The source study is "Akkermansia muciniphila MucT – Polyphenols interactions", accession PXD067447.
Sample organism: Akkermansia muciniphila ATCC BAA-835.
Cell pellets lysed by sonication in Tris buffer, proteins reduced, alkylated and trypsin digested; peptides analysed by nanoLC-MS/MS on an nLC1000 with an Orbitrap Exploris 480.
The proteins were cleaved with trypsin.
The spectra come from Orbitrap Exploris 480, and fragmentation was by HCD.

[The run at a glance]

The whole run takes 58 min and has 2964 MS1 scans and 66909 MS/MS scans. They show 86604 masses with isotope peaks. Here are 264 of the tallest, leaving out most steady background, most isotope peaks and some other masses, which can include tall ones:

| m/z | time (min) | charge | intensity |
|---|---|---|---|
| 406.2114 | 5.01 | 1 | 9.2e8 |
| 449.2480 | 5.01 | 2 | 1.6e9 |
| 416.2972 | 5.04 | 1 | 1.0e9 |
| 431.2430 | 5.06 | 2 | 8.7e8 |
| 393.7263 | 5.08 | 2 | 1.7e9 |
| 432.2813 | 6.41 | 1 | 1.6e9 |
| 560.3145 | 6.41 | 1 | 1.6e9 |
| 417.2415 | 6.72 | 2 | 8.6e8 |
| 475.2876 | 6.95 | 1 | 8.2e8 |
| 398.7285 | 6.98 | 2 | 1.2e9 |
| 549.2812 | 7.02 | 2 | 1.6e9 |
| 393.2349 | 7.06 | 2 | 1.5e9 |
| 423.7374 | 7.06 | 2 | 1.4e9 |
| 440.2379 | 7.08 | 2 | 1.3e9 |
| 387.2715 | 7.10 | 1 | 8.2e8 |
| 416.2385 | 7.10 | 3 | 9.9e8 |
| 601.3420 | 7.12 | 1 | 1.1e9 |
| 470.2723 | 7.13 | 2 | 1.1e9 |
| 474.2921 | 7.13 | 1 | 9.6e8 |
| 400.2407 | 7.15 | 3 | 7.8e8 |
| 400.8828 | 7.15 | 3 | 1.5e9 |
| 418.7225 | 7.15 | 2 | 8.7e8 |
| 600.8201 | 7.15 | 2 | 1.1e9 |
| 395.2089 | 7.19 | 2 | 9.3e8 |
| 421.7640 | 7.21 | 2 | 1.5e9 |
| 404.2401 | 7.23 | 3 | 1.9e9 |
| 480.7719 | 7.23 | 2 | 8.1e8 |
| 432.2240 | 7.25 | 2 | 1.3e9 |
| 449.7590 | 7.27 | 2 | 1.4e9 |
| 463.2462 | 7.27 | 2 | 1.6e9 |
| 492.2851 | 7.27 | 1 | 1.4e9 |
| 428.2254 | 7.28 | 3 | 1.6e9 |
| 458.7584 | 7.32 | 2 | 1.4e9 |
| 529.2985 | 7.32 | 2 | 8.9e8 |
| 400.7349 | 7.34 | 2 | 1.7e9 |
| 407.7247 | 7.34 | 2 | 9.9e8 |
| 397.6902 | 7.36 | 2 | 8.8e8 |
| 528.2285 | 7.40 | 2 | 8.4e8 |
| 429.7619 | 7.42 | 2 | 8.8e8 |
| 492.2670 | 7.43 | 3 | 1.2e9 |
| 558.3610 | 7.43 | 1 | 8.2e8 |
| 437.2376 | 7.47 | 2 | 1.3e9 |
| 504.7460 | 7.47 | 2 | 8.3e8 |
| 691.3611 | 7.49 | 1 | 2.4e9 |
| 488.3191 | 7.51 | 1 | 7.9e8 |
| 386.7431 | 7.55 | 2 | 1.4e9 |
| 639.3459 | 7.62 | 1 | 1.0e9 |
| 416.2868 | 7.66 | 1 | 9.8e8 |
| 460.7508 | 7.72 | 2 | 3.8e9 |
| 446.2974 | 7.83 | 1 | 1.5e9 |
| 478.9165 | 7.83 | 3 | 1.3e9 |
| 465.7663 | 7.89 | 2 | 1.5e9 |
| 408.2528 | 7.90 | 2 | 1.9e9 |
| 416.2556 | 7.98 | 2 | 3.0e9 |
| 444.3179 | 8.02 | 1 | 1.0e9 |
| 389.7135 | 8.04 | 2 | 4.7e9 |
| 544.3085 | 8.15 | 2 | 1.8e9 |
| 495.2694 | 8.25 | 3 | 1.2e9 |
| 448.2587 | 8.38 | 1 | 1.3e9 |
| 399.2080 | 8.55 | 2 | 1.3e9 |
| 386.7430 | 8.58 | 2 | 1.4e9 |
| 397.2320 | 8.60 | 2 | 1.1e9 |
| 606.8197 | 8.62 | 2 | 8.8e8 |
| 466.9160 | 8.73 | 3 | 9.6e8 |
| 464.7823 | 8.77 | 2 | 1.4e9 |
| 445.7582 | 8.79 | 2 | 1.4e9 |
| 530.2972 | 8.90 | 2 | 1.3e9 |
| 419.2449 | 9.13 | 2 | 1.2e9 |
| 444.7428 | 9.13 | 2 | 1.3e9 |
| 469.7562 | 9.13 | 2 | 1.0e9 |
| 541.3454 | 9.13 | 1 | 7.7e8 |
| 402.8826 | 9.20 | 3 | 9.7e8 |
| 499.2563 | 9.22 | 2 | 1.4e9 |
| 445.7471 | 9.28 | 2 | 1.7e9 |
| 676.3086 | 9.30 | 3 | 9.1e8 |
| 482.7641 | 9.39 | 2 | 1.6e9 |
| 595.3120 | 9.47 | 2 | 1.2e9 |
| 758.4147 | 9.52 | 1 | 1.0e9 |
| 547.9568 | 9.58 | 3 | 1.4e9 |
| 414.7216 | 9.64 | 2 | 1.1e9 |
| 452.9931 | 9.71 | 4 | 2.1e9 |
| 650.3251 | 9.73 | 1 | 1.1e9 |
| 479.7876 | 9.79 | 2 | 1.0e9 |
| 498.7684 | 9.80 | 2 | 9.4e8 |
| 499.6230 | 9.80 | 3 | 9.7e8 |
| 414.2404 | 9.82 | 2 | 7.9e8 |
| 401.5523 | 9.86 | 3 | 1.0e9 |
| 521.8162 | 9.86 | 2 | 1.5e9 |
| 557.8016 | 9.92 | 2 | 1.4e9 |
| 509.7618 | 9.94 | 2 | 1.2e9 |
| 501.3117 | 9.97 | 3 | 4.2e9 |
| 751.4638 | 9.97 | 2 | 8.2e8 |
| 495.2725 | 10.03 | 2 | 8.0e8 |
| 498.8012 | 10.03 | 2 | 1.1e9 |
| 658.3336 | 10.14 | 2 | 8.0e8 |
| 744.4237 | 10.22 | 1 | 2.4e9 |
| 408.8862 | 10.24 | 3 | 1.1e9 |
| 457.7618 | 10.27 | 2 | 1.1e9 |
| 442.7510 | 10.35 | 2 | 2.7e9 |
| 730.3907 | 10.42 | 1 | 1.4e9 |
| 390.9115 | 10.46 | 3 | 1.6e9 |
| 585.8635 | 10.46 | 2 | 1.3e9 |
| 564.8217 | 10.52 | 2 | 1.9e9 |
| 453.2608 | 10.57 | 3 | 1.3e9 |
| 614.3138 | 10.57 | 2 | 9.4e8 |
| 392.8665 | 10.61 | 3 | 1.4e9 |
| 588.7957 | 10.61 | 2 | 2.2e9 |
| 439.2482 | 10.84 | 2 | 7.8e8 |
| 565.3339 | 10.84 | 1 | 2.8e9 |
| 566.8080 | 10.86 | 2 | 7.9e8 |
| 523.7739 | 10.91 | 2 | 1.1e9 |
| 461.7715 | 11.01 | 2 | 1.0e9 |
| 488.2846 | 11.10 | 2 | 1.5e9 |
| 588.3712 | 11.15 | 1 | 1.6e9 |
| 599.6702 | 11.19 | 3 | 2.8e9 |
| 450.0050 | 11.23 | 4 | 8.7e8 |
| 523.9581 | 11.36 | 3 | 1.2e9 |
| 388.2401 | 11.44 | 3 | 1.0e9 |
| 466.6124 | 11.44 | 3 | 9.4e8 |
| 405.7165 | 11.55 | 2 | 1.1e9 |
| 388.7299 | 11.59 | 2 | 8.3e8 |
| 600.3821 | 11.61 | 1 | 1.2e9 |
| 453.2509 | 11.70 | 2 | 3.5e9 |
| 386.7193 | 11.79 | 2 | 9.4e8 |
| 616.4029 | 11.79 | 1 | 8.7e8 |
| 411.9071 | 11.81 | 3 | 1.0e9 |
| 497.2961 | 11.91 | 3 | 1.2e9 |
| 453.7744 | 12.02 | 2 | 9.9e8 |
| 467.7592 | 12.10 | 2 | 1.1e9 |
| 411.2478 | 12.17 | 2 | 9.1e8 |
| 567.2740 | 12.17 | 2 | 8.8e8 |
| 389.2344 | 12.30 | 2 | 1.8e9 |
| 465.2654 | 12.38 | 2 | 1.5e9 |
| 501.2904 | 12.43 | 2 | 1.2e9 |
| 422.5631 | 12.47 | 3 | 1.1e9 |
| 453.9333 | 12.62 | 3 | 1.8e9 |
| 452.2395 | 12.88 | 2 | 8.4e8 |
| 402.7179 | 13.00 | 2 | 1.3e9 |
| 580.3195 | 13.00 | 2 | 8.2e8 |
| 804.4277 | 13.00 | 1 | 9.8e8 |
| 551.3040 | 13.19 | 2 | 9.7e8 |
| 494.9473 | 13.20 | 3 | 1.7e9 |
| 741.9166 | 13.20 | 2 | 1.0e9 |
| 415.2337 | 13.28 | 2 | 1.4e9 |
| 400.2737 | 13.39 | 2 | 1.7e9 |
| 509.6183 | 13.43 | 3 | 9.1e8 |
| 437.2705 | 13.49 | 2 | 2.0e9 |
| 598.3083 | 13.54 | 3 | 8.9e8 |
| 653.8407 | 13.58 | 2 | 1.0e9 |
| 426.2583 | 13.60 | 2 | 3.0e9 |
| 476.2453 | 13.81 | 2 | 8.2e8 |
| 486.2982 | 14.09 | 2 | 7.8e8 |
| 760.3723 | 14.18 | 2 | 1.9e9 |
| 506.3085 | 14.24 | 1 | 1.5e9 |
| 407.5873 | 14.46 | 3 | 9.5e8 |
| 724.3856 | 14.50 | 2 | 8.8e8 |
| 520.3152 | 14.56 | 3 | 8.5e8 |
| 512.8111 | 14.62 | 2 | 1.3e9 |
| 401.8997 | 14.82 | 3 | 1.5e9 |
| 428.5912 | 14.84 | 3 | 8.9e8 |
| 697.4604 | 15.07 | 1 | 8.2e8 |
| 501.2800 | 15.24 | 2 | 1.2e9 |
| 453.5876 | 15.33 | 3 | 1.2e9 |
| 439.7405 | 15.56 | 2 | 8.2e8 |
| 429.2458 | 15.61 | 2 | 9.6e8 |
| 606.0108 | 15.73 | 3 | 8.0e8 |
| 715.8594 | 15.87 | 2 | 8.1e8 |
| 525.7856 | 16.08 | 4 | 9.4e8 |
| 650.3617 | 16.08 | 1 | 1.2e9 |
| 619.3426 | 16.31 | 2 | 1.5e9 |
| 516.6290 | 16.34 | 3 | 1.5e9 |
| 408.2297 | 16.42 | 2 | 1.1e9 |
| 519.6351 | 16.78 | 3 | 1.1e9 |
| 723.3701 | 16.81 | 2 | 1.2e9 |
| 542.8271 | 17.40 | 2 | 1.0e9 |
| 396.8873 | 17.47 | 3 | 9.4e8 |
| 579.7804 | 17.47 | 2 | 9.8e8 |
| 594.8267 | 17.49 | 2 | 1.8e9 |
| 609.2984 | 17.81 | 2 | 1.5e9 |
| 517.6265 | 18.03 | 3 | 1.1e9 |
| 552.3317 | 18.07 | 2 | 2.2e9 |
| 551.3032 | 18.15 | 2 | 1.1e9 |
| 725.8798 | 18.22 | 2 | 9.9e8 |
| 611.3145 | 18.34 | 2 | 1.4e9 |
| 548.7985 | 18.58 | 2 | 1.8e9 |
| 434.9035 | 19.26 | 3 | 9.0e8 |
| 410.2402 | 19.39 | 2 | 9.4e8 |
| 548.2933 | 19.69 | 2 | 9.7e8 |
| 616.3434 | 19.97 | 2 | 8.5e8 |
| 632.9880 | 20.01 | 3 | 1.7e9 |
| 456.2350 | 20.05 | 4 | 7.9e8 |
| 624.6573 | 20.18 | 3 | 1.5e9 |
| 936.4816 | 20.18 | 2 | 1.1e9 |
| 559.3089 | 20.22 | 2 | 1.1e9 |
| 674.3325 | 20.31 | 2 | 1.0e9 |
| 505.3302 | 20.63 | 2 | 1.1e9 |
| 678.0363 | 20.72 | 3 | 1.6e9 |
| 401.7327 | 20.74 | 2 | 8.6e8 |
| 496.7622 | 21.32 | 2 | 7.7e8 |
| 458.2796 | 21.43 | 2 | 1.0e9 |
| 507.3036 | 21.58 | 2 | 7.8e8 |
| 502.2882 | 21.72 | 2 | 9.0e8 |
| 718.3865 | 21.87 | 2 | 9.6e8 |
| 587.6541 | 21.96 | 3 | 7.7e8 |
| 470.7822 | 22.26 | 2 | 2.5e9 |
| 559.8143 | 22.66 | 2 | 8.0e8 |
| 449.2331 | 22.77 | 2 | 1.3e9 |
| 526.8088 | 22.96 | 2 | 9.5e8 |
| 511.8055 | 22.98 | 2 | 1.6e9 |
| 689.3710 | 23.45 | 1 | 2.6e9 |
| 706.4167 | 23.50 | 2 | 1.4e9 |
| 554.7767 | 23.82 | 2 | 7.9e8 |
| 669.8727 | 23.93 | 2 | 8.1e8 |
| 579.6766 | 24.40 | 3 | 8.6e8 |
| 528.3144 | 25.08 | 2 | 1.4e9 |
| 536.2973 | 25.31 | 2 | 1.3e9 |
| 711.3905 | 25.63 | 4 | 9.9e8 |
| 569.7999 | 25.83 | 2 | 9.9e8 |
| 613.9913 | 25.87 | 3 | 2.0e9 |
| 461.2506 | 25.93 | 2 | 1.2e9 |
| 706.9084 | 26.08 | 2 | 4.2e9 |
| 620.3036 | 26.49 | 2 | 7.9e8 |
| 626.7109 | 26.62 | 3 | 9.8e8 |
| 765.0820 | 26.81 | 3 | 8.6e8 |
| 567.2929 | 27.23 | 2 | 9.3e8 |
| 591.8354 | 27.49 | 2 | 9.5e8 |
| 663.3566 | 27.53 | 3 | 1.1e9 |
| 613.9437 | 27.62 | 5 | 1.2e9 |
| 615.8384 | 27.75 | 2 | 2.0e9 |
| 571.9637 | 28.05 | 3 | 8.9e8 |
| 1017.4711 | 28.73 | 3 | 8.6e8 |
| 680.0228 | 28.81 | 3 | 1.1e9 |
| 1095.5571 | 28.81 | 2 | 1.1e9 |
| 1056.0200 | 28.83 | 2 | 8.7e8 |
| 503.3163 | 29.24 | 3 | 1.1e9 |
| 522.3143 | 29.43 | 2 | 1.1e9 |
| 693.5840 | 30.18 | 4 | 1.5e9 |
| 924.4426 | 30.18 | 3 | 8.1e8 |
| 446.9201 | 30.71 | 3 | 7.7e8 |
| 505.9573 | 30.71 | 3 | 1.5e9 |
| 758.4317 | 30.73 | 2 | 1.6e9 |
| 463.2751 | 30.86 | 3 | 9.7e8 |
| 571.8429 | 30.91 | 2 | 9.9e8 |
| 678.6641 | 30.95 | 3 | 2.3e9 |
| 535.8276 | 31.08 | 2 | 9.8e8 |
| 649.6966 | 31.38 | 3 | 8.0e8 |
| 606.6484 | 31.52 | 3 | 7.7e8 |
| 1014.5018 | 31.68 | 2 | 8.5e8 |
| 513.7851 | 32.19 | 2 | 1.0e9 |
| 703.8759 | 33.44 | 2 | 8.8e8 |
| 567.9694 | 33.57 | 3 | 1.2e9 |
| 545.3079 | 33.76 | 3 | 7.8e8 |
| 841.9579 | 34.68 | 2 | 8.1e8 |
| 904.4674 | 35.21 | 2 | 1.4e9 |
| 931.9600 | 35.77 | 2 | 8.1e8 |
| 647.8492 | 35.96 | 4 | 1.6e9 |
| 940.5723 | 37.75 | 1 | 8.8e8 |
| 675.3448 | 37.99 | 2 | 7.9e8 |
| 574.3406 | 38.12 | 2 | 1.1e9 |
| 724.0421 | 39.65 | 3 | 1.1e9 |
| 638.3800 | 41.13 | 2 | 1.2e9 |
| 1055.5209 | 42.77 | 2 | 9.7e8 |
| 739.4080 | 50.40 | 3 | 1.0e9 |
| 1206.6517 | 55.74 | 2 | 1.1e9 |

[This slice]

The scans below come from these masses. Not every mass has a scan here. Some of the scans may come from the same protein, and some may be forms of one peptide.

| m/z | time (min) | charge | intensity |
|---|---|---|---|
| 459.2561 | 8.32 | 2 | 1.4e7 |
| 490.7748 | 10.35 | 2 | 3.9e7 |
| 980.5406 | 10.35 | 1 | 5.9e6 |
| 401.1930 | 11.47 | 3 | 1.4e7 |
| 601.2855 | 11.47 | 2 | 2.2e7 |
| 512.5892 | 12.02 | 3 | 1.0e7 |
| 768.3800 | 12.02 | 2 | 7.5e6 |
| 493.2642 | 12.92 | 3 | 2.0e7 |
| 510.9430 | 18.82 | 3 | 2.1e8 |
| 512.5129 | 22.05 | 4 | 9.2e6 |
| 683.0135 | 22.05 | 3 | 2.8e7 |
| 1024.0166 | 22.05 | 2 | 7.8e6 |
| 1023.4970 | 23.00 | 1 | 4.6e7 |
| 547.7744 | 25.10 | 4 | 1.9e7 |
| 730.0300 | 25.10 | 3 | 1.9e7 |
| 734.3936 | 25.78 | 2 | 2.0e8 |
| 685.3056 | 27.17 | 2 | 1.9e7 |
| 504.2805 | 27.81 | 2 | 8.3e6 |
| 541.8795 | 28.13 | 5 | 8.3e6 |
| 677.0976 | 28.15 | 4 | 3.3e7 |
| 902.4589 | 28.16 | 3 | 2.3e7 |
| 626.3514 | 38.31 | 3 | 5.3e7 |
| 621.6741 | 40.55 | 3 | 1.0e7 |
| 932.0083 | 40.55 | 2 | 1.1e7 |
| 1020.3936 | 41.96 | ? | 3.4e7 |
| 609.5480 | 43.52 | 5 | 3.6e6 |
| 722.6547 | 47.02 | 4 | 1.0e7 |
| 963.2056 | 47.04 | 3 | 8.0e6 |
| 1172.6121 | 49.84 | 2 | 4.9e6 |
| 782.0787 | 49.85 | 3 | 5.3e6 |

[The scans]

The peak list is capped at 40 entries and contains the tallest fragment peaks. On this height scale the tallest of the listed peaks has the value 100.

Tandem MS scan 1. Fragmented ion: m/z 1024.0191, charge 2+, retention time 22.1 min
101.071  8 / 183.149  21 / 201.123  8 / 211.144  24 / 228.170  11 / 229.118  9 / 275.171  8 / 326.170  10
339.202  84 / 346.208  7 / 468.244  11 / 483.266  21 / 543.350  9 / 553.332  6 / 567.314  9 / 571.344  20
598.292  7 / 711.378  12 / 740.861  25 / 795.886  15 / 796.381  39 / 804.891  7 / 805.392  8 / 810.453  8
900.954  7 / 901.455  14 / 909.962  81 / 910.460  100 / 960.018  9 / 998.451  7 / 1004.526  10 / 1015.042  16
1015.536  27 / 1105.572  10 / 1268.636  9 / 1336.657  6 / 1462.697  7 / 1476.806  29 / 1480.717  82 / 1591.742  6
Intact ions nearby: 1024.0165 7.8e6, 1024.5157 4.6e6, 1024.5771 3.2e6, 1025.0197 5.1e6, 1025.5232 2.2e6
Proposed sequence: EVPIQPDYTGHVLDHAGAK
Confidence in the match: confident, 99%
Could also be: none close
Fragment ions: 910.460 (y17^2 iso1), 339.202 (int PIQ), 1480.717 (y14), 909.962 (y17^2), 796.381 (y15-NH3^2), 740.861 (y14^2), 211.144 (int PI), 183.149 (int PI-CO), 483.266 (y5), 795.886 (y15-H2O^2), 901.455 (y17-H2O^2 iso1), 711.378 (y7), 1004.526 (y10), 326.170 (b3), 1105.572 (y11), 1268.636 (y12), 229.118 (b2), 567.314 (b5), 101.071 (immonium Q), 201.123 (a2), 275.171 (y3), 805.392 (y15^2 iso1), 810.453 (y8), 1462.697 (y14-H2O), 346.208 (y4), 900.954 (y17-H2O^2), 804.891 (y15^2), 598.292 (y6), 1591.742 (y15-NH3), 1336.657 (b12)

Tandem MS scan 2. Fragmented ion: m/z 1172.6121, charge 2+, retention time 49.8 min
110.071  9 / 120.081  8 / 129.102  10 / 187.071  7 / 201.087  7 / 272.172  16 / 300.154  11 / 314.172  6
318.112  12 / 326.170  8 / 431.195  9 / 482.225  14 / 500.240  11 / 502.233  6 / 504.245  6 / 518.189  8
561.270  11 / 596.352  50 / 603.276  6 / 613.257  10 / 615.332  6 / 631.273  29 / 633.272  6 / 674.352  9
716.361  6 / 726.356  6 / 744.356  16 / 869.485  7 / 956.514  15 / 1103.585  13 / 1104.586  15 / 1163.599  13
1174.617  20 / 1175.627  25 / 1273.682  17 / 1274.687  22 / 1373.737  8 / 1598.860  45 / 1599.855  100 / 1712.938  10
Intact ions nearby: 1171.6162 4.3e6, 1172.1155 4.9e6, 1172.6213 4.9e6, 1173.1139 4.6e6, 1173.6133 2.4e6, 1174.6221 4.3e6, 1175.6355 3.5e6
Proposed sequence: EAVFPWGRFPGIDVVLGPEMK
Confidence in the match: probable, 90%
Could also be: none close
Fragment ions: 1163.599 (precursor-H2O^2), 300.154 (b3), 561.270 (y5), 129.102 (y1-H2O), 674.352 (y6), 120.081 (immonium F), 201.087 (b2), 504.245 (y4)
Likely interfering peptide: EAIGEMLPEVVAFSSSVPLNPR (2+, m/z 1171.61): 272.172 (y2), 314.172 (b3), 596.352 (y5), 631.273 (b6), 744.356 (b7), 869.485 (y8), 956.514 (y9), 1103.585 (y10), 1174.617 (y11), 1273.682 (y12)

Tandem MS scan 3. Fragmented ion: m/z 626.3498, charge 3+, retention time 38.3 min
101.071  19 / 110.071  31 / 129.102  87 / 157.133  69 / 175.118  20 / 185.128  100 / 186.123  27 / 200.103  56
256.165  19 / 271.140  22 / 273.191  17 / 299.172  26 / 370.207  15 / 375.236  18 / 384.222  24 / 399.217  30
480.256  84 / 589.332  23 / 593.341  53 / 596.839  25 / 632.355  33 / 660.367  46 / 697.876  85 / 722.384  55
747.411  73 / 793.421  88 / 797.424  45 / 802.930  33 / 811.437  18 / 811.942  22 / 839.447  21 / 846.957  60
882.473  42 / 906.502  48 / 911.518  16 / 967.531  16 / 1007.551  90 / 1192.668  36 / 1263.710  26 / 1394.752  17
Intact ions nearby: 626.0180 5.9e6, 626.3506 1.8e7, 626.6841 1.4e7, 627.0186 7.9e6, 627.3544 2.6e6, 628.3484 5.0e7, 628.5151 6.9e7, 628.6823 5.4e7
Proposed sequence: LAAQVMAGKTLAELGFTR
Confidence in the match: confident, 99%
Could also be: none close
Fragment ions: 185.128 (b2), 1007.551 (y9), 793.421 (y7), 697.876 (y13^2), 480.256 (y4), 747.411 (y14^2), 157.133 (a2), 846.957 (y16^2), 200.103 (int AQ), 722.384 (y6), 593.341 (y5), 906.502 (y8), 882.473 (y17^2), 1192.668 (y11), 632.355 (y12^2), 802.930 (y15-NH3^2), 186.123 (int GK), 299.172 (int AQV), 1263.710 (y12), 596.839 (y11^2), 384.222 (b4), 271.140 (int AAQ), 811.942 (y15^2 iso1), 175.118 (y1), 101.071 (immonium Q), 256.165 (b3), 811.437 (y15^2), 1394.752 (y13), 370.207 (int AAQV)

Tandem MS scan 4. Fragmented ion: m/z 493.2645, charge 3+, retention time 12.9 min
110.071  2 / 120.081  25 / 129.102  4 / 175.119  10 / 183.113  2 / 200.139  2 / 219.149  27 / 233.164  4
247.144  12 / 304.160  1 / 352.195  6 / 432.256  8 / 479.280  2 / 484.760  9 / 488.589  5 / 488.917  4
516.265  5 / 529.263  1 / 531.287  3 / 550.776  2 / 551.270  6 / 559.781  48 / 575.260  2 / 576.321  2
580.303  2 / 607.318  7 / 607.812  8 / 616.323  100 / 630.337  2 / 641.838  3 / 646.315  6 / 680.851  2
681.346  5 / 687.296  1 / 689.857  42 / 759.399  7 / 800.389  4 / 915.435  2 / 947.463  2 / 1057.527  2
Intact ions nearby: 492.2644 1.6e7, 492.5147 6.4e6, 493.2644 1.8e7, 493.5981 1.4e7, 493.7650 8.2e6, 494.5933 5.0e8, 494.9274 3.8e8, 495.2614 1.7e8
Proposed sequence: VFISVNDRDKER
Confidence in the match: confident, 99%
Could also be: none close
Fragment ions: 616.323 (y10^2), 559.781 (y9^2), 689.857 (y11^2), 219.149 (a2), 120.081 (immonium F), 247.144 (b2), 175.119 (y1), 607.812 (y10-NH3^2), 432.256 (y3), 607.318 (y10-H2O^2), 551.270 (y9-NH3^2), 352.195 (y5^2), 516.265 (y8^2), 681.346 (y11-NH3^2), 915.435 (y7-NH3), 680.851 (y11-H2O^2), 550.776 (y9-H2O^2), 304.160 (y2)

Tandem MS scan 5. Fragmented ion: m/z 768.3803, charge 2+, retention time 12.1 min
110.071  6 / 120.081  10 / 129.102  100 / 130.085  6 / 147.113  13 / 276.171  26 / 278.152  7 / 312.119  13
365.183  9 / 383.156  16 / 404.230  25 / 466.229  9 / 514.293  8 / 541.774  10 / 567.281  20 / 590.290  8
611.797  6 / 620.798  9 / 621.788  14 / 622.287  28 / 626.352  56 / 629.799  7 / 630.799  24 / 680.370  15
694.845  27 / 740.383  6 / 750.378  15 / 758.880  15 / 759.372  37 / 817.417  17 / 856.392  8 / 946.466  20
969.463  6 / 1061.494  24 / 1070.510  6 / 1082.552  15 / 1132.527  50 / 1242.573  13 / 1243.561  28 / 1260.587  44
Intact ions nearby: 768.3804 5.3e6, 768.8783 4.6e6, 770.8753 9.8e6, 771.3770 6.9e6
Proposed sequence: FKQADEHLTTSMK
Confidence in the match: confident, 99%
Could also be: none close
Fragment ions: 129.102 (y1-H2O), 1132.527 (y10), 1260.587 (y11), 759.372 (precursor-H2O^2), 622.287 (y11-NH3^2), 1243.561 (y11-NH3), 694.845 (y12^2), 276.171 (b2), 404.230 (b3), 630.799 (y11^2), 1061.494 (y9), 567.281 (y5), 946.466 (y8), 817.417 (y7), 680.370 (y6), 621.788 (y11-H2O^2), 147.113 (y1), 1242.573 (y11-H2O), 120.081 (immonium F), 365.183 (y3), 466.229 (y4), 620.798 (b11-H2O^2), 856.392 (b7), 590.290 (b5), 278.152 (y2), 629.799 (b11^2), 969.463 (b8), 130.085 (y1-NH3), 110.071 (immonium H), 1070.510 (b9)

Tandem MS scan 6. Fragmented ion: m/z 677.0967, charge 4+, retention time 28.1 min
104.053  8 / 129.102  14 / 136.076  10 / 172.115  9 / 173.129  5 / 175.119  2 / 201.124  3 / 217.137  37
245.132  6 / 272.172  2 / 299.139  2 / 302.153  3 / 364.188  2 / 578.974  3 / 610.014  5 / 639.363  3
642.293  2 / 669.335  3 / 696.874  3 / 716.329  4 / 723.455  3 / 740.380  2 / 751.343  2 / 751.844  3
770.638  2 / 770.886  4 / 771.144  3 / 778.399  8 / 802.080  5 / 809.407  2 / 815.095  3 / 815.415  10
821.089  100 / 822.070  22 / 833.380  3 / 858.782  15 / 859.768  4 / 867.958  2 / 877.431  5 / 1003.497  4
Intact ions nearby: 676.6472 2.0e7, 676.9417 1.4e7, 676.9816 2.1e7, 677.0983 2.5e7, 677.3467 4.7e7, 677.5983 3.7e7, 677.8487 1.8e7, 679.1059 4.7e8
Proposed sequence: MIGANANAIDRGEDRNLFKEAMLR
Confidence in the match: probable, 90%
Could also be: none close
Fragment ions: 821.089 (y22^3), 217.137 (a2), 858.782 (y23^3), 104.053 (immonium M), 778.399 (y20^3), 245.132 (b2), 802.080 (y21^3), 639.363 (y10^2), 696.874 (y11^2), 578.974 (y14^3), 302.153 (b3), 175.119 (y1), 740.380 (y19^3), 867.958 (y14^2)

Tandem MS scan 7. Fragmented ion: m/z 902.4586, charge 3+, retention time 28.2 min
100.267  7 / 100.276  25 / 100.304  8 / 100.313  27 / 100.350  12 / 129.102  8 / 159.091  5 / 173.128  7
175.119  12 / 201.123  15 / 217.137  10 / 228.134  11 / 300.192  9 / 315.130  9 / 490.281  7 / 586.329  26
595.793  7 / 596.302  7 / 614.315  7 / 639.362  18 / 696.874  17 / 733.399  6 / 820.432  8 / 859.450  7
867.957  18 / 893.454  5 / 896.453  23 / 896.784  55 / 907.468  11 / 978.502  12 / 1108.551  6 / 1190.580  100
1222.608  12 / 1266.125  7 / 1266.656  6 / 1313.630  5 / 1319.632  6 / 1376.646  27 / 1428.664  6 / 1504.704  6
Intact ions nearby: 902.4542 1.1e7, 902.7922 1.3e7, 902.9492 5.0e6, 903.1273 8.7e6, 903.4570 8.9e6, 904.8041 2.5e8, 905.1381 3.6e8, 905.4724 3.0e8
The same neutral mass as scan 6, at another charge and at about the same time. Recurring here: scan 6's y1, y10^2, y11^2 and y14^2.
Proposed sequence: MIGANANAIDRGEDRNLFKEAMLR
Confidence in the match: possible, 60%
Could also be: another sequence or form [possible, 40%]
Fragment ions: 896.784 (precursor-NH3^3), 896.453 (precursor-H2O^3), 639.362 (y10^2), 867.957 (y14^2), 696.874 (y11^2), 1222.608 (y22-NH3^2), 175.119 (y1), 217.137 (a2), 859.450 (y14-NH3^2), 1266.125 (b23^2), 490.281 (y4), 1108.551 (b20^2), 1428.664 (b14), 1313.630 (b13)
Likely interfering peptide: SLVQGEPDASSFPSGGLR (2+, m/z 902.45): 201.123 (b2), 300.192 (b3), 586.329 (y6), 614.315 (b6), 733.399 (y7), 820.432 (y8), 907.468 (y9), 978.502 (y10), 1190.580 (y12), 1319.632 (y13), 1376.646 (y14), 1504.704 (y15)

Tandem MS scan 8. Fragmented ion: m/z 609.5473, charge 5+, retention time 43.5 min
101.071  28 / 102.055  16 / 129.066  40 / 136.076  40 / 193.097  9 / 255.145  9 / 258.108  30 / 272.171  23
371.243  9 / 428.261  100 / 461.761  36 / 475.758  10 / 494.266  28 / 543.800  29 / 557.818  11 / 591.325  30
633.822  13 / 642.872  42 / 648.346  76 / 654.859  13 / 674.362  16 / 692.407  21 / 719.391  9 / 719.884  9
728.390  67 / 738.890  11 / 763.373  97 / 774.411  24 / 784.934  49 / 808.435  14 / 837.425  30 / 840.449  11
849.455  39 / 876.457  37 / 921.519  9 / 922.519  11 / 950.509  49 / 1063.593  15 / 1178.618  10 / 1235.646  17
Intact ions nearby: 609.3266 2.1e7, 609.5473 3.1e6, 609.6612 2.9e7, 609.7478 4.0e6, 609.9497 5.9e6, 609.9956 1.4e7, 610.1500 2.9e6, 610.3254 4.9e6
Proposed sequence: MAHGIVARFPGEPLAIVGLLSQGDVIARR
Confidence in the match: possible, 60%
Could also be: another sequence or form [possible, 40%]
Fragment ions: 642.872 (y12^2), 101.071 (immonium Q), 774.411 (b15^2), 692.407 (y13^2), 102.055 (immonium E), 633.822 (b12^2), 557.818 (y10^2), 738.890 (b14^2)
Likely interfering peptide: GAELFRYLLDGYGVPR (3+, m/z 609.33): 129.066 (b2), 258.108 (b3), 272.171 (y2), 428.261 (y4), 591.325 (y5), 648.346 (y6), 674.362 (b6), 763.373 (y7), 837.425 (b7), 876.457 (y8), 950.509 (b8), 1063.593 (b9), 1178.618 (b10), 1235.646 (b11)

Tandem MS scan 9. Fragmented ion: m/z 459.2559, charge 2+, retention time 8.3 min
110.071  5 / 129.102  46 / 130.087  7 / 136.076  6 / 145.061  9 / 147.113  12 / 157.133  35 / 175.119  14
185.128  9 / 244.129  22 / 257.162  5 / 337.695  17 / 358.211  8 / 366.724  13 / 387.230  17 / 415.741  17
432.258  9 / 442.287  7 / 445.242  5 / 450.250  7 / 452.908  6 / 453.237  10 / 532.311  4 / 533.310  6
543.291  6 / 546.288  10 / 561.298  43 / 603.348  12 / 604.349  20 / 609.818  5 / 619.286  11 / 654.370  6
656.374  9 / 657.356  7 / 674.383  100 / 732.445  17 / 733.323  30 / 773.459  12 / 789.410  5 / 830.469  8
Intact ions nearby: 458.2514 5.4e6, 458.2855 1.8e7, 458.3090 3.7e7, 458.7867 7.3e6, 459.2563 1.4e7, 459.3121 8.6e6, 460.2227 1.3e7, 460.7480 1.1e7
Proposed sequence: SGVLEREK
Confidence in the match: confident, 99%
Could also be: none close
Fragment ions: 674.383 (y5), 129.102 (y1-H2O), 561.298 (y4), 244.129 (b3), 415.741 (y7^2), 337.695 (y5^2), 387.230 (y6^2), 147.113 (y1), 432.258 (y3), 145.061 (b2), 656.374 (y5-H2O), 830.469 (y7), 130.087 (y1-NH3), 657.356 (y5-NH3), 450.250 (precursor-H2O^2), 543.291 (y4-H2O)

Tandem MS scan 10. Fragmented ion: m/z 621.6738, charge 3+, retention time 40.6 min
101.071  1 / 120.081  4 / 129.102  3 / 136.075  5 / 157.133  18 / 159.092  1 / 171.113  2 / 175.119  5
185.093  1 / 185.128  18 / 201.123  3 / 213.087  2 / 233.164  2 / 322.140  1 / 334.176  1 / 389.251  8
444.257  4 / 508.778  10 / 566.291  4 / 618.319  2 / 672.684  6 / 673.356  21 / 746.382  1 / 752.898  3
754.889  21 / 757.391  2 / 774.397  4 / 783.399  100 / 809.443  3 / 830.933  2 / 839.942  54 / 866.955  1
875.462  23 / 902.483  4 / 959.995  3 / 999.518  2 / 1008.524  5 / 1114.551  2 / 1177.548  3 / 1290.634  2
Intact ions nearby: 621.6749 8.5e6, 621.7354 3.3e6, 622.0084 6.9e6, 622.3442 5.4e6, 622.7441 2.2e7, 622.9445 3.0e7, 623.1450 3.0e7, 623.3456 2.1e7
Proposed sequence: LAIGYTLDELRNDITR
Confidence in the match: confident, 99%
Could also be: none close
Fragment ions: 783.399 (y13^2), 839.942 (y14^2), 875.462 (y15^2), 673.356 (y11^2), 754.889 (y12^2), 157.133 (a2), 185.128 (b2), 508.778 (y8^2), 389.251 (y3), 136.075 (immonium Y), 175.119 (y1), 566.291 (y9^2), 444.257 (y7^2), 774.397 (y13-H2O^2), 1114.551 (y9-NH3), 830.933 (y14-H2O^2), 171.113 (int IG), 757.391 (y6-NH3), 618.319 (y5), 999.518 (y8-NH3), 746.382 (y12-NH3^2), 866.955 (y15-NH3^2), 322.140 (int GYT), 334.176 (int IGY)

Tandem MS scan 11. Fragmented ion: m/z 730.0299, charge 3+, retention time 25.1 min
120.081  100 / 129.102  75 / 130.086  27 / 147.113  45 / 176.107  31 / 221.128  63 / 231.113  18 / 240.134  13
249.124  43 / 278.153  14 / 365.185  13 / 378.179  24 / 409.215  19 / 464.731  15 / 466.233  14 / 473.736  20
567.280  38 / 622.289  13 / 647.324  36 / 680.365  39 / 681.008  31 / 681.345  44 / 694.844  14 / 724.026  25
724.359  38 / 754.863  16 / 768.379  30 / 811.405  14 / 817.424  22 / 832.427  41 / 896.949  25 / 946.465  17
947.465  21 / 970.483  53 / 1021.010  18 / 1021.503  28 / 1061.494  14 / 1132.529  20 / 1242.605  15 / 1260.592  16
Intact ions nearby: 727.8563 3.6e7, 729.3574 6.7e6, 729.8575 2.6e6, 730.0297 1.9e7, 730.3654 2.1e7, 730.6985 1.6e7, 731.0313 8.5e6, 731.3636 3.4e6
Compared with scan 5, the neutral mass is about 652.32 Da heavier. The peaks in common include that scan's y5, y6, y7, y8, y9, y10, y11 and y12^2. Moved by the same mass: that scan's b5 to 1242.605 (b10 here).
Proposed sequence: FTFEKFKQADEHLTTSMK
Confidence in the match: confident, 99%
Could also be: none close
Fragment ions: 120.081 (immonium F), 129.102 (y1-H2O), 221.128 (a2), 970.483 (y16^2), 147.113 (y1), 681.345 (y17^3 iso1), 249.124 (b2), 832.427 (y14^2), 680.365 (y6), 567.280 (y5), 724.359 (precursor-NH3^3), 647.324 (y16^3), 681.008 (y17^3), 768.379 (y13^2), 130.086 (y1-NH3), 724.026 (precursor-H2O^3), 896.949 (y15^2), 378.179 (b3-H2O), 817.424 (y7), 1132.529 (y10), 473.736 (y8^2), 409.215 (y7^2), 231.113 (b2-H2O), 1021.010 (y17^2), 946.465 (y8), 754.863 (b12^2), 1260.592 (y11), 464.731 (y8-H2O^2), 1242.605 (b10), 694.844 (y12^2), 278.153 (y2), 1061.494 (y9), 466.233 (y4), 811.405 (b13^2), 622.289 (y11-NH3^2), 365.185 (y3)

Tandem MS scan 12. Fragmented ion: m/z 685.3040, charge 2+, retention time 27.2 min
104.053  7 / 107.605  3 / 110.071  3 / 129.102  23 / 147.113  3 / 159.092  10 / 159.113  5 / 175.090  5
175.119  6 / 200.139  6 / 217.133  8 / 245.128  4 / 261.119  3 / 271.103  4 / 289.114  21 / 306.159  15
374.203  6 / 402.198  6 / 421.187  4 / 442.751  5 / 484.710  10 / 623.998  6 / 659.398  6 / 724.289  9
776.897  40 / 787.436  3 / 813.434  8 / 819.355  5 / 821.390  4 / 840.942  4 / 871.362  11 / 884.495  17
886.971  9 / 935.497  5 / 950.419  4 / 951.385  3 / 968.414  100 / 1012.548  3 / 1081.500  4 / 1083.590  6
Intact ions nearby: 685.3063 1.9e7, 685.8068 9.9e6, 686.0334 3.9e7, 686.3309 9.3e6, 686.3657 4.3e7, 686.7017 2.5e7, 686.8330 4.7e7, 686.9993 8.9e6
Proposed sequence: SSNLPFSTDDMR
Confidence in the match: confident, 99%
Could also be: none close
Fragment ions: 968.414 (y8), 289.114 (b3), 306.159 (y2), 871.362 (y7), 484.710 (y8^2), 724.289 (y6), 217.133 (int PF-CO), 104.053 (immonium M), 374.203 (a4), 402.198 (b4), 175.119 (y1), 245.128 (int PF), 421.187 (y3), 1081.500 (y9), 271.103 (b3-H2O), 261.119 (a3), 951.385 (y8-NH3)

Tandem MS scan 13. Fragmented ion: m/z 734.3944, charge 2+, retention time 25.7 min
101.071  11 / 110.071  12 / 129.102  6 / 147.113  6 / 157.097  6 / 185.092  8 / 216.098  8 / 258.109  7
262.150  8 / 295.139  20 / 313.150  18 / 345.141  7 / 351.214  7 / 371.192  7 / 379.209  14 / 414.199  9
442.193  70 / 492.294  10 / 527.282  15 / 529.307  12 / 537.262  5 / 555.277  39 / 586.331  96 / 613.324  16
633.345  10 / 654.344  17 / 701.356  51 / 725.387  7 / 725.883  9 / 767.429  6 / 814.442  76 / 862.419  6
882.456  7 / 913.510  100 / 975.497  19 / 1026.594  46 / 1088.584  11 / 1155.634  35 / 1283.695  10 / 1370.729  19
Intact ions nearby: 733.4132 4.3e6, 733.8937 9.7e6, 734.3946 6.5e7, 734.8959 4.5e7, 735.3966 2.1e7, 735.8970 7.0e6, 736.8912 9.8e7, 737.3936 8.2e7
Proposed sequence: PSQEIVLDGPGISR
Confidence in the match: confident, 99%
Could also be: none close
Fragment ions: 913.510 (y9), 586.331 (y6), 814.442 (y8), 442.193 (b4), 701.356 (y7), 1026.594 (y10), 555.277 (b5), 1155.634 (y11), 295.139 (b3-H2O), 1370.729 (y13), 313.150 (b3), 654.344 (b6), 527.282 (a5), 529.307 (y5), 101.071 (immonium Q), 633.345 (y12-H2O^2), 1283.695 (y12), 725.883 (precursor-NH3^2), 414.199 (a4), 262.150 (y2), 185.092 (b2), 216.098 (int SQ), 345.141 (int SQE), 882.456 (b8), 725.387 (precursor-H2O^2), 258.109 (int QE), 371.192 (int QEI), 157.097 (a2), 767.429 (b7), 537.262 (b5-H2O)

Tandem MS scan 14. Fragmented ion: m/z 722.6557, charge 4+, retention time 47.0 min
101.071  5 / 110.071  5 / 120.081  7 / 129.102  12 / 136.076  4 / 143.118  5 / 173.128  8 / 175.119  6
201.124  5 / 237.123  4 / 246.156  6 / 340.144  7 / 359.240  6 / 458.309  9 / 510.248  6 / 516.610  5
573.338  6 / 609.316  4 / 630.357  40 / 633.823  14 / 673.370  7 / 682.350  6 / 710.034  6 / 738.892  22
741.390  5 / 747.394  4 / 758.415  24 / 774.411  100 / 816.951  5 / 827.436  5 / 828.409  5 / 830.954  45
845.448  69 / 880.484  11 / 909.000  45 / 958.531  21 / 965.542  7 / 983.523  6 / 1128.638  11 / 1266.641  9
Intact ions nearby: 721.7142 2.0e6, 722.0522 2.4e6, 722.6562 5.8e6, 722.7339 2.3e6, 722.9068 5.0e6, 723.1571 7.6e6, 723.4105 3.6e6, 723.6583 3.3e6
Proposed sequence: MAHGIVARFPGEPLAIVGLLSQGDVIAR
Confidence in the match: confident, 99%
Could also be: none close
Fragment ions: 774.411 (b15^2), 845.448 (y8), 830.954 (b16^2), 909.000 (b18^2), 630.357 (y6), 758.415 (y7), 738.892 (b14^2), 958.531 (y9), 633.823 (b12^2), 1128.638 (y11), 880.484 (b17^2), 458.309 (y4), 1266.641 (b12), 173.128 (int LS-CO), 120.081 (immonium F), 965.542 (b19^2), 340.144 (b3), 510.248 (b5), 573.338 (y5), 359.240 (y3), 175.119 (y1), 682.350 (b13^2), 246.156 (y2), 983.523 (b9), 101.071 (immonium Q), 201.124 (int LS), 516.610 (b15^3), 110.071 (immonium H), 741.390 (y7-NH3), 827.436 (y8-H2O), 609.316 (b6)

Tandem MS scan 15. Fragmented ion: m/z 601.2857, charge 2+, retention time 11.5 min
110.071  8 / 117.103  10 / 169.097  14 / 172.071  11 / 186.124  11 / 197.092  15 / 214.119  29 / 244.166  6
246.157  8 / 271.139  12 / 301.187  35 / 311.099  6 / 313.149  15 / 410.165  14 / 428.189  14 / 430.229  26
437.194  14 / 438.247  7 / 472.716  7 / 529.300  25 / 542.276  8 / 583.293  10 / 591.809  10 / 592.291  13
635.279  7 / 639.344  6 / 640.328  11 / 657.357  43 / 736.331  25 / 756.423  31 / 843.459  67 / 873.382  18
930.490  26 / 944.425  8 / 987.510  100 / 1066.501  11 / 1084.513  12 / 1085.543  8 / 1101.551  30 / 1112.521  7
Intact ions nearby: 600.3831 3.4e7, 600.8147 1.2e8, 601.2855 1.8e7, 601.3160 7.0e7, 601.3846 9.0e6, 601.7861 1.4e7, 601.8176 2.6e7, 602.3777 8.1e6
Proposed sequence: SGIAHTMEEAR
Confidence in the match: confident, 99%
Could also be: none close
Fragment ions: 736.331 (y6), 873.382 (y7), 437.194 (y7^2), 428.189 (y7-H2O^2), 592.291 (precursor-H2O^2), 246.157 (y2), 944.425 (y8), 110.071 (immonium H), 635.279 (y5), 472.716 (y8^2)
Likely interfering peptide: VNGSSVQVEGPK (2+, m/z 600.81): 214.119 (b2), 244.166 (y2), 271.139 (b3), 301.187 (y3), 430.229 (y4), 529.300 (y5), 657.357 (y6), 756.423 (y7), 843.459 (y8), 930.490 (y9), 987.510 (y10), 1101.551 (y11)

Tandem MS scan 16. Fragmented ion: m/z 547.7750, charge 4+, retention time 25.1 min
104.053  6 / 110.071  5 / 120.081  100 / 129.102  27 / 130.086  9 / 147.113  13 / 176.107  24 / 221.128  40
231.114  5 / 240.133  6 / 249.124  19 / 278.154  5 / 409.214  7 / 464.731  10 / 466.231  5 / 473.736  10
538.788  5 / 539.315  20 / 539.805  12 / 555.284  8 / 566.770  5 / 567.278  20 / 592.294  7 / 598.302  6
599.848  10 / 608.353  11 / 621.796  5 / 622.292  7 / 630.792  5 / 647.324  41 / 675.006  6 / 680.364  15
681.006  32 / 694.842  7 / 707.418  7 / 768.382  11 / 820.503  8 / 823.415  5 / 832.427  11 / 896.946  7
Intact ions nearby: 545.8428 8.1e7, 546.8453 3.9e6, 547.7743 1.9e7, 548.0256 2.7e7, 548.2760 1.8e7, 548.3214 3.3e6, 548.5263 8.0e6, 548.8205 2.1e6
The same neutral mass as scan 11, in a different charge state and at about the same time. The peaks in common include that scan's y7^2, y8^2, y12^2, y13^2, y14^2, y15^2, y16^3 and y17^3.
Proposed sequence: FTFEKFKQADEHLTTSMK
Confidence in the match: confident, 99%
Could also be: none close
Fragment ions: 120.081 (immonium F), 647.324 (y16^3), 221.128 (a2), 681.006 (y17^3), 129.102 (y1-H2O), 567.278 (y5), 249.124 (b2), 680.364 (y6), 147.113 (y1), 768.382 (y13^2), 832.427 (y14^2), 473.736 (y8^2), 464.731 (y8-H2O^2), 130.086 (y1-NH3), 555.284 (y14^3), 622.292 (y11-NH3^2), 896.946 (y15^2), 409.214 (y7^2), 694.842 (y12^2), 598.302 (y15^3), 104.053 (immonium M), 110.071 (immonium H), 466.231 (y4), 630.792 (y11^2), 566.770 (y10^2), 621.796 (y11-H2O^2), 823.415 (y14-H2O^2), 278.154 (y2), 231.114 (b2-H2O)

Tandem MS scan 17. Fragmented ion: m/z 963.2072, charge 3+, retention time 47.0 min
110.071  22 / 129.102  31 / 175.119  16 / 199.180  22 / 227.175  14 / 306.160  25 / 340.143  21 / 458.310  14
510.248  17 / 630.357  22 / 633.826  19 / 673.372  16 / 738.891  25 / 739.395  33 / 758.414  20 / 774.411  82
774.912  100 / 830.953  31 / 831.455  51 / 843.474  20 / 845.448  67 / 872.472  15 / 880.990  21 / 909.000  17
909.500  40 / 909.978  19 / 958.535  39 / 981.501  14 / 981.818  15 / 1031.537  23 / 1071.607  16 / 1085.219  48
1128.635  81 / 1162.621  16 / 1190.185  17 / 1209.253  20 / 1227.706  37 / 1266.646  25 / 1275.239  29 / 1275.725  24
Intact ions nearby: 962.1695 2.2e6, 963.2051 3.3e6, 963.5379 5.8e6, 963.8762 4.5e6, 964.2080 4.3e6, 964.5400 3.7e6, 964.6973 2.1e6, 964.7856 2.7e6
Same neutral mass as scan 14, in a different charge state and at about the same time. Shared peaks include that scan's b18^2, y1, y4, y6, y7, y8, y9 and y11.
Proposed sequence: MAHGIVARFPGEPLAIVGLLSQGDVIAR
Confidence in the match: confident, 99%
Could also be: none close
Fragment ions: 774.912 (b15^2 iso1), 774.411 (b15^2), 1128.635 (y11), 845.448 (y8), 831.455 (b16^2 iso1), 958.535 (y9), 1227.706 (y12), 739.395 (b14^2 iso1), 830.953 (b16^2), 1266.646 (b12), 738.891 (b14^2), 199.180 (int LL-CO), 630.357 (y6), 110.071 (immonium H), 340.143 (b3), 758.414 (y7), 633.826 (b12^2), 510.248 (b5), 909.000 (b18^2), 175.119 (y1), 1071.607 (y10), 458.310 (y4), 227.175 (int LL)

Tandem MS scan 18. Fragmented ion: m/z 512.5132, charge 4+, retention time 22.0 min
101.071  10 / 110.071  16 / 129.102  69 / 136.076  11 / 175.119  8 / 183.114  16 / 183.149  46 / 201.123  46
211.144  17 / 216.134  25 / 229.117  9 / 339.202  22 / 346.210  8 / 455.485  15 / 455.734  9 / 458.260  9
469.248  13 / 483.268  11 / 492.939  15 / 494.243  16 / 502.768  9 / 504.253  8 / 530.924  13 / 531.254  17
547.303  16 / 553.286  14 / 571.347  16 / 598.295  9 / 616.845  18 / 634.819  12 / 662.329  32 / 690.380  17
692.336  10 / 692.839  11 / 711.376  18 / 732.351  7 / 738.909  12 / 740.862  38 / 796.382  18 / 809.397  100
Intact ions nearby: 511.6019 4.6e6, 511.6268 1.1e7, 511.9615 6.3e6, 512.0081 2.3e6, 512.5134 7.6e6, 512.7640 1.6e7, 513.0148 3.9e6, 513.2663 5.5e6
The same neutral mass as scan 1, at another charge and at about the same time. Shared peaks include that scan's b2, y4, y5, y6, y7 and y14^2.
Proposed sequence: EVPIQPDYTGHVLDHAGAK
Confidence in the match: confident, 99%
Could also be: none close
Fragment ions: 129.102 (y1-H2O), 201.123 (a2), 740.862 (y14^2), 339.202 (int PIQ), 711.376 (y7), 796.382 (y15-NH3^2), 494.243 (y14^3), 110.071 (immonium H), 455.485 (y17^4), 553.286 (y11^2), 634.819 (y12^2), 483.268 (y5), 136.076 (immonium Y), 692.839 (y13^2 iso1), 101.071 (immonium Q), 692.336 (y13^2), 455.734 (y17^4 iso1), 502.768 (y10^2), 598.295 (y6), 229.117 (b2), 346.210 (y4), 732.351 (y14-NH3^2)

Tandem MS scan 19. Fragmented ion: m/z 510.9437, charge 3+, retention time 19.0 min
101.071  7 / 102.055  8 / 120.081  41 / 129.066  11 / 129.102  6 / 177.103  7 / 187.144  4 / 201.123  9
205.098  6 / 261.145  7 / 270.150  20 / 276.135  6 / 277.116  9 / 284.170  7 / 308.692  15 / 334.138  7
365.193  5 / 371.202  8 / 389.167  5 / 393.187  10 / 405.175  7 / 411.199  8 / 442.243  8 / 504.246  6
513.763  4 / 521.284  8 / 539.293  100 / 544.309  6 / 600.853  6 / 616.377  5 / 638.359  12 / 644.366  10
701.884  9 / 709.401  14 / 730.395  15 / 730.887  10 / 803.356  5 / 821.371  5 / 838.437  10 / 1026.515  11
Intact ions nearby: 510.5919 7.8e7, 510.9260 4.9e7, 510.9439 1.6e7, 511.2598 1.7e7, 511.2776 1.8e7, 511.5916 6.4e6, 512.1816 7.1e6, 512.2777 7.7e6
Proposed sequence: AGDSLDKLDLREAK
Confidence in the match: probable, 90%
Could also be: none close
Fragment ions: 308.692 (y5^2), 730.395 (y13^2), 129.066 (b2), 644.366 (y11^2), 201.123 (y2-NH3), 701.884 (y12^2), 102.055 (immonium E), 101.071 (a2), 129.102 (y1-H2O), 544.309 (y9^2), 600.853 (y10^2), 616.377 (y5)
Likely interfering peptide: AGFEVSTEAVPASHK (3+, m/z 510.59): 276.135 (b3), 284.170 (y2), 371.202 (y3), 405.175 (b4), 442.243 (y4), 504.246 (b5), 539.293 (y5), 638.359 (y6), 709.401 (y7), 821.371 (b8), 838.437 (y8), 1026.515 (y10)

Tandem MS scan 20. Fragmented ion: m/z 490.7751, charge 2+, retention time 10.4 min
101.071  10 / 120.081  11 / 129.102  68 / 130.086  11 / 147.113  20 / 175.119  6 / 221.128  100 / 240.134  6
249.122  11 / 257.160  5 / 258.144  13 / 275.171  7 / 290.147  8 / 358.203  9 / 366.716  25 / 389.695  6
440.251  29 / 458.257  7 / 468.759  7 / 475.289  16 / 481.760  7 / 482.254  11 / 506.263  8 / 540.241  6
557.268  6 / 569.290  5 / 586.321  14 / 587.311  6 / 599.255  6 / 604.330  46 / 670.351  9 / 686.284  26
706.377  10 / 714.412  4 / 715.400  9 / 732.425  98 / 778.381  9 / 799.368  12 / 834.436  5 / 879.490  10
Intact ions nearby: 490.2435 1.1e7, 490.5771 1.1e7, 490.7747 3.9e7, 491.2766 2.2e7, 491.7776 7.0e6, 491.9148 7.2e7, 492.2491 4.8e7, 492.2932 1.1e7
Proposed sequence: TFKESLQK
Confidence in the match: confident, 99%
Could also be: none close
Fragment ions: 221.128 (a2), 732.425 (y6), 129.102 (y1-H2O), 604.330 (y5), 440.251 (y7^2), 366.716 (y6^2), 147.113 (y1), 475.289 (y4), 586.321 (y5-H2O), 258.144 (y2-NH3), 249.122 (b2), 130.086 (y1-NH3), 120.081 (immonium F), 101.071 (immonium Q), 706.377 (b6), 879.490 (y7), 715.400 (y6-NH3), 358.203 (y6-NH3^2), 506.263 (b4), 458.257 (y4-NH3), 275.171 (y2), 257.160 (y2-H2O), 834.436 (b7), 714.412 (y6-H2O)
Likely interfering peptide: KNAENIISGHDDR (3+, m/z 490.24): 175.119 (y1), 290.147 (y2), 557.268 (b5), 599.255 (y5), 670.351 (b6), 686.284 (y6), 799.368 (y7)

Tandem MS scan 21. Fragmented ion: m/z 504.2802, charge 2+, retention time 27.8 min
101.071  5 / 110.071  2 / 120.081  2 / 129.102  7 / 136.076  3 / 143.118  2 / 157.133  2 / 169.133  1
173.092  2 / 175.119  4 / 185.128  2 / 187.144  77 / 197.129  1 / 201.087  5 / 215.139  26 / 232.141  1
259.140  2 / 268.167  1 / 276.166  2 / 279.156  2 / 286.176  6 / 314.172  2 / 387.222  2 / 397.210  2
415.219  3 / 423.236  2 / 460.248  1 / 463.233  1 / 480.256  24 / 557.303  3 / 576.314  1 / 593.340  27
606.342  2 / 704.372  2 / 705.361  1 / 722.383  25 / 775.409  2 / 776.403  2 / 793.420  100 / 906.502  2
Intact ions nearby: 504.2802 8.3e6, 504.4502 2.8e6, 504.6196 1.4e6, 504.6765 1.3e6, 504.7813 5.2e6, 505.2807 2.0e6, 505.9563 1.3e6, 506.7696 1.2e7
Compared with scan 3, this peptide measures about 869.48 Da lighter. Recurring here: scan 3's y1, y4, y5, y6, y7 and y8.
Proposed sequence: TLAELGFTR
Confidence in the match: confident, 99%
Could also be: none close
Fragment ions: 793.420 (y7), 187.144 (a2), 593.340 (y5), 215.139 (b2), 722.383 (y6), 480.256 (y4), 286.176 (b3), 201.087 (int AE), 175.119 (y1), 415.219 (b4), 906.502 (y8), 173.092 (int AE-CO), 120.081 (immonium F), 704.372 (y6-H2O), 314.172 (int LAE), 157.133 (int LA-CO), 423.236 (y3), 259.140 (y2-NH3), 276.166 (y2), 775.409 (y7-H2O), 185.128 (int LA), 397.210 (y7^2), 387.222 (a4), 463.233 (y4-NH3), 268.167 (b3-H2O), 576.314 (y5-NH3), 197.129 (b2-H2O), 705.361 (y6-NH3)

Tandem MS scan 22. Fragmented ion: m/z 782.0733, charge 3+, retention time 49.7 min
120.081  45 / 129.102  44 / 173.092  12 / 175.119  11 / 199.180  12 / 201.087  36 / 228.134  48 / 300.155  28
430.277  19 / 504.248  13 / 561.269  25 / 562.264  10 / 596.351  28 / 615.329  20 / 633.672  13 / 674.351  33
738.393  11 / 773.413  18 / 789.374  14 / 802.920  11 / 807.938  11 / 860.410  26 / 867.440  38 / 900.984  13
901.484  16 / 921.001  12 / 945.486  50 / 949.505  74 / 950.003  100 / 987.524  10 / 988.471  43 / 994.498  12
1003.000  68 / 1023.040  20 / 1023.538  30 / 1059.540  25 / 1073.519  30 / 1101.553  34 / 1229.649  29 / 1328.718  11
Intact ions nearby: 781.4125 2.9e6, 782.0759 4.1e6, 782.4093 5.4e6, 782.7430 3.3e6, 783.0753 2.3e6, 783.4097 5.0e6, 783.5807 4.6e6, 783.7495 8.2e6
Same neutral mass as scan 2, in a different charge state and at about the same time. The peaks in common include that scan's b2, b3, y4, y5 and y6.
Proposed sequence: EAVFPWGRFPGIDVVLGPEMK
Confidence in the match: probable, 90%
Could also be: none close
Fragment ions: 950.003 (y17^2 iso1), 949.505 (y17^2), 120.081 (immonium F), 129.102 (y1-H2O), 201.087 (b2), 674.351 (y6), 1073.519 (b9-NH3), 1023.538 (y18^2 iso1), 300.155 (b3), 561.269 (y5), 1023.040 (y18^2), 773.413 (y7), 901.484 (y16^2 iso1), 504.248 (y4), 900.984 (y16^2), 921.001 (b17^2), 173.092 (a2), 807.938 (y15^2), 987.524 (y9)
Likely interfering peptide: GGLLDGVEEFVKIQADEDGVVR (3+, m/z 782.40): 175.119 (y1), 228.134 (b3), 430.277 (y4), 789.374 (y7), 860.410 (y8), 988.471 (y9), 1101.553 (y10), 1229.649 (y11), 1328.718 (y12)

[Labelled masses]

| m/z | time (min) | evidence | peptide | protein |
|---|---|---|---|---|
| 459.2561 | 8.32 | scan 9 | SGVLEREK | carB |
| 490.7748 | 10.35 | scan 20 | TFKESLQK | carB |
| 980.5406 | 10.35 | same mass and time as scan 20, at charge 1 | TFKESLQK | carB |
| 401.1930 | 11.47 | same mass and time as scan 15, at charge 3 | SGIAHTMEEAR | carB |
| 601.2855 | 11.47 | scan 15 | SGIAHTMEEAR | carB |
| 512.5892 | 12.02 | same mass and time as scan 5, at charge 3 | FKQADEHLTTSMK | carB |
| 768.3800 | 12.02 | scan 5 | FKQADEHLTTSMK | carB |
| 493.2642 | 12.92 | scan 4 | VFISVNDRDKER | carB |
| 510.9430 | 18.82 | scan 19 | AGDSLDKLDLREAK | carB |
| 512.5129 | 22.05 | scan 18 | EVPIQPDYTGHVLDHAGAK | pyrR |
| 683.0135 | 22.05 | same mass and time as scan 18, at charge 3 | EVPIQPDYTGHVLDHAGAK | pyrR |
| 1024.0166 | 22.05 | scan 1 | EVPIQPDYTGHVLDHAGAK | pyrR |
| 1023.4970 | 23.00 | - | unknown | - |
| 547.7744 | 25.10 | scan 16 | FTFEKFKQADEHLTTSMK | carB |
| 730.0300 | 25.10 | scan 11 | FTFEKFKQADEHLTTSMK | carB |
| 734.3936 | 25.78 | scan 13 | PSQEIVLDGPGISR | pyrR |
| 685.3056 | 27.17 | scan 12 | SSNLPFSTDDMR | pyrR |
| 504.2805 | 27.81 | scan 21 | TLAELGFTR | carB |
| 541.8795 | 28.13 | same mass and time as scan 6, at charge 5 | MIGANANAIDRGEDRNLFKEAMLR | carB |
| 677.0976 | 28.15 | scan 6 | MIGANANAIDRGEDRNLFKEAMLR | carB |
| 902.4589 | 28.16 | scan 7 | MIGANANAIDRGEDRNLFKEAMLR (uncertain) | carB, if the peptide is right |
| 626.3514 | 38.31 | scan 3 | LAAQVMAGKTLAELGFTR | carB |
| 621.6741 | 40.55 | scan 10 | LAIGYTLDELRNDITR | carB |
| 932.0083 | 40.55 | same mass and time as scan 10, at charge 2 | LAIGYTLDELRNDITR | carB |
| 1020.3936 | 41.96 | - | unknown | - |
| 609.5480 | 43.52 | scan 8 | MAHGIVARFPGEPLAIVGLLSQGDVIARR (uncertain) | pyrR, if the peptide is right |
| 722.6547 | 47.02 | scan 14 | MAHGIVARFPGEPLAIVGLLSQGDVIAR | pyrR |
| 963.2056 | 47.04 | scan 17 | MAHGIVARFPGEPLAIVGLLSQGDVIAR | pyrR |
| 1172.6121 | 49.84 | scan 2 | EAVFPWGRFPGIDVVLGPEMK | carB |
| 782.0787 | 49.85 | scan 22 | EAVFPWGRFPGIDVVLGPEMK | carB |

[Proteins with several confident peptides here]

- Scans 1, 12, 13, 14, 17 and 18: 4 peptides of Bifunctional protein PyrR (pyrR, B2ULR4). These scans cover residues 4-17, 22-49, 87-98 and 140-158 of its 177 residues. Scan 8 may belong here too.
- Scans 2, 3, 4, 5, 6, 9, 10, 11, 15, 16, 19, 20, 21 and 22: 12 peptides of Carbamoyl phosphate synthase large chain (carB, B2URJ1). These scans cover residues 105-112, 115-138, 146-156, 327-342, 362-379, 390-397, 472-485, 855-872, 883-903 and 936-947 of its 1067 residues. Scan 7 may belong here too.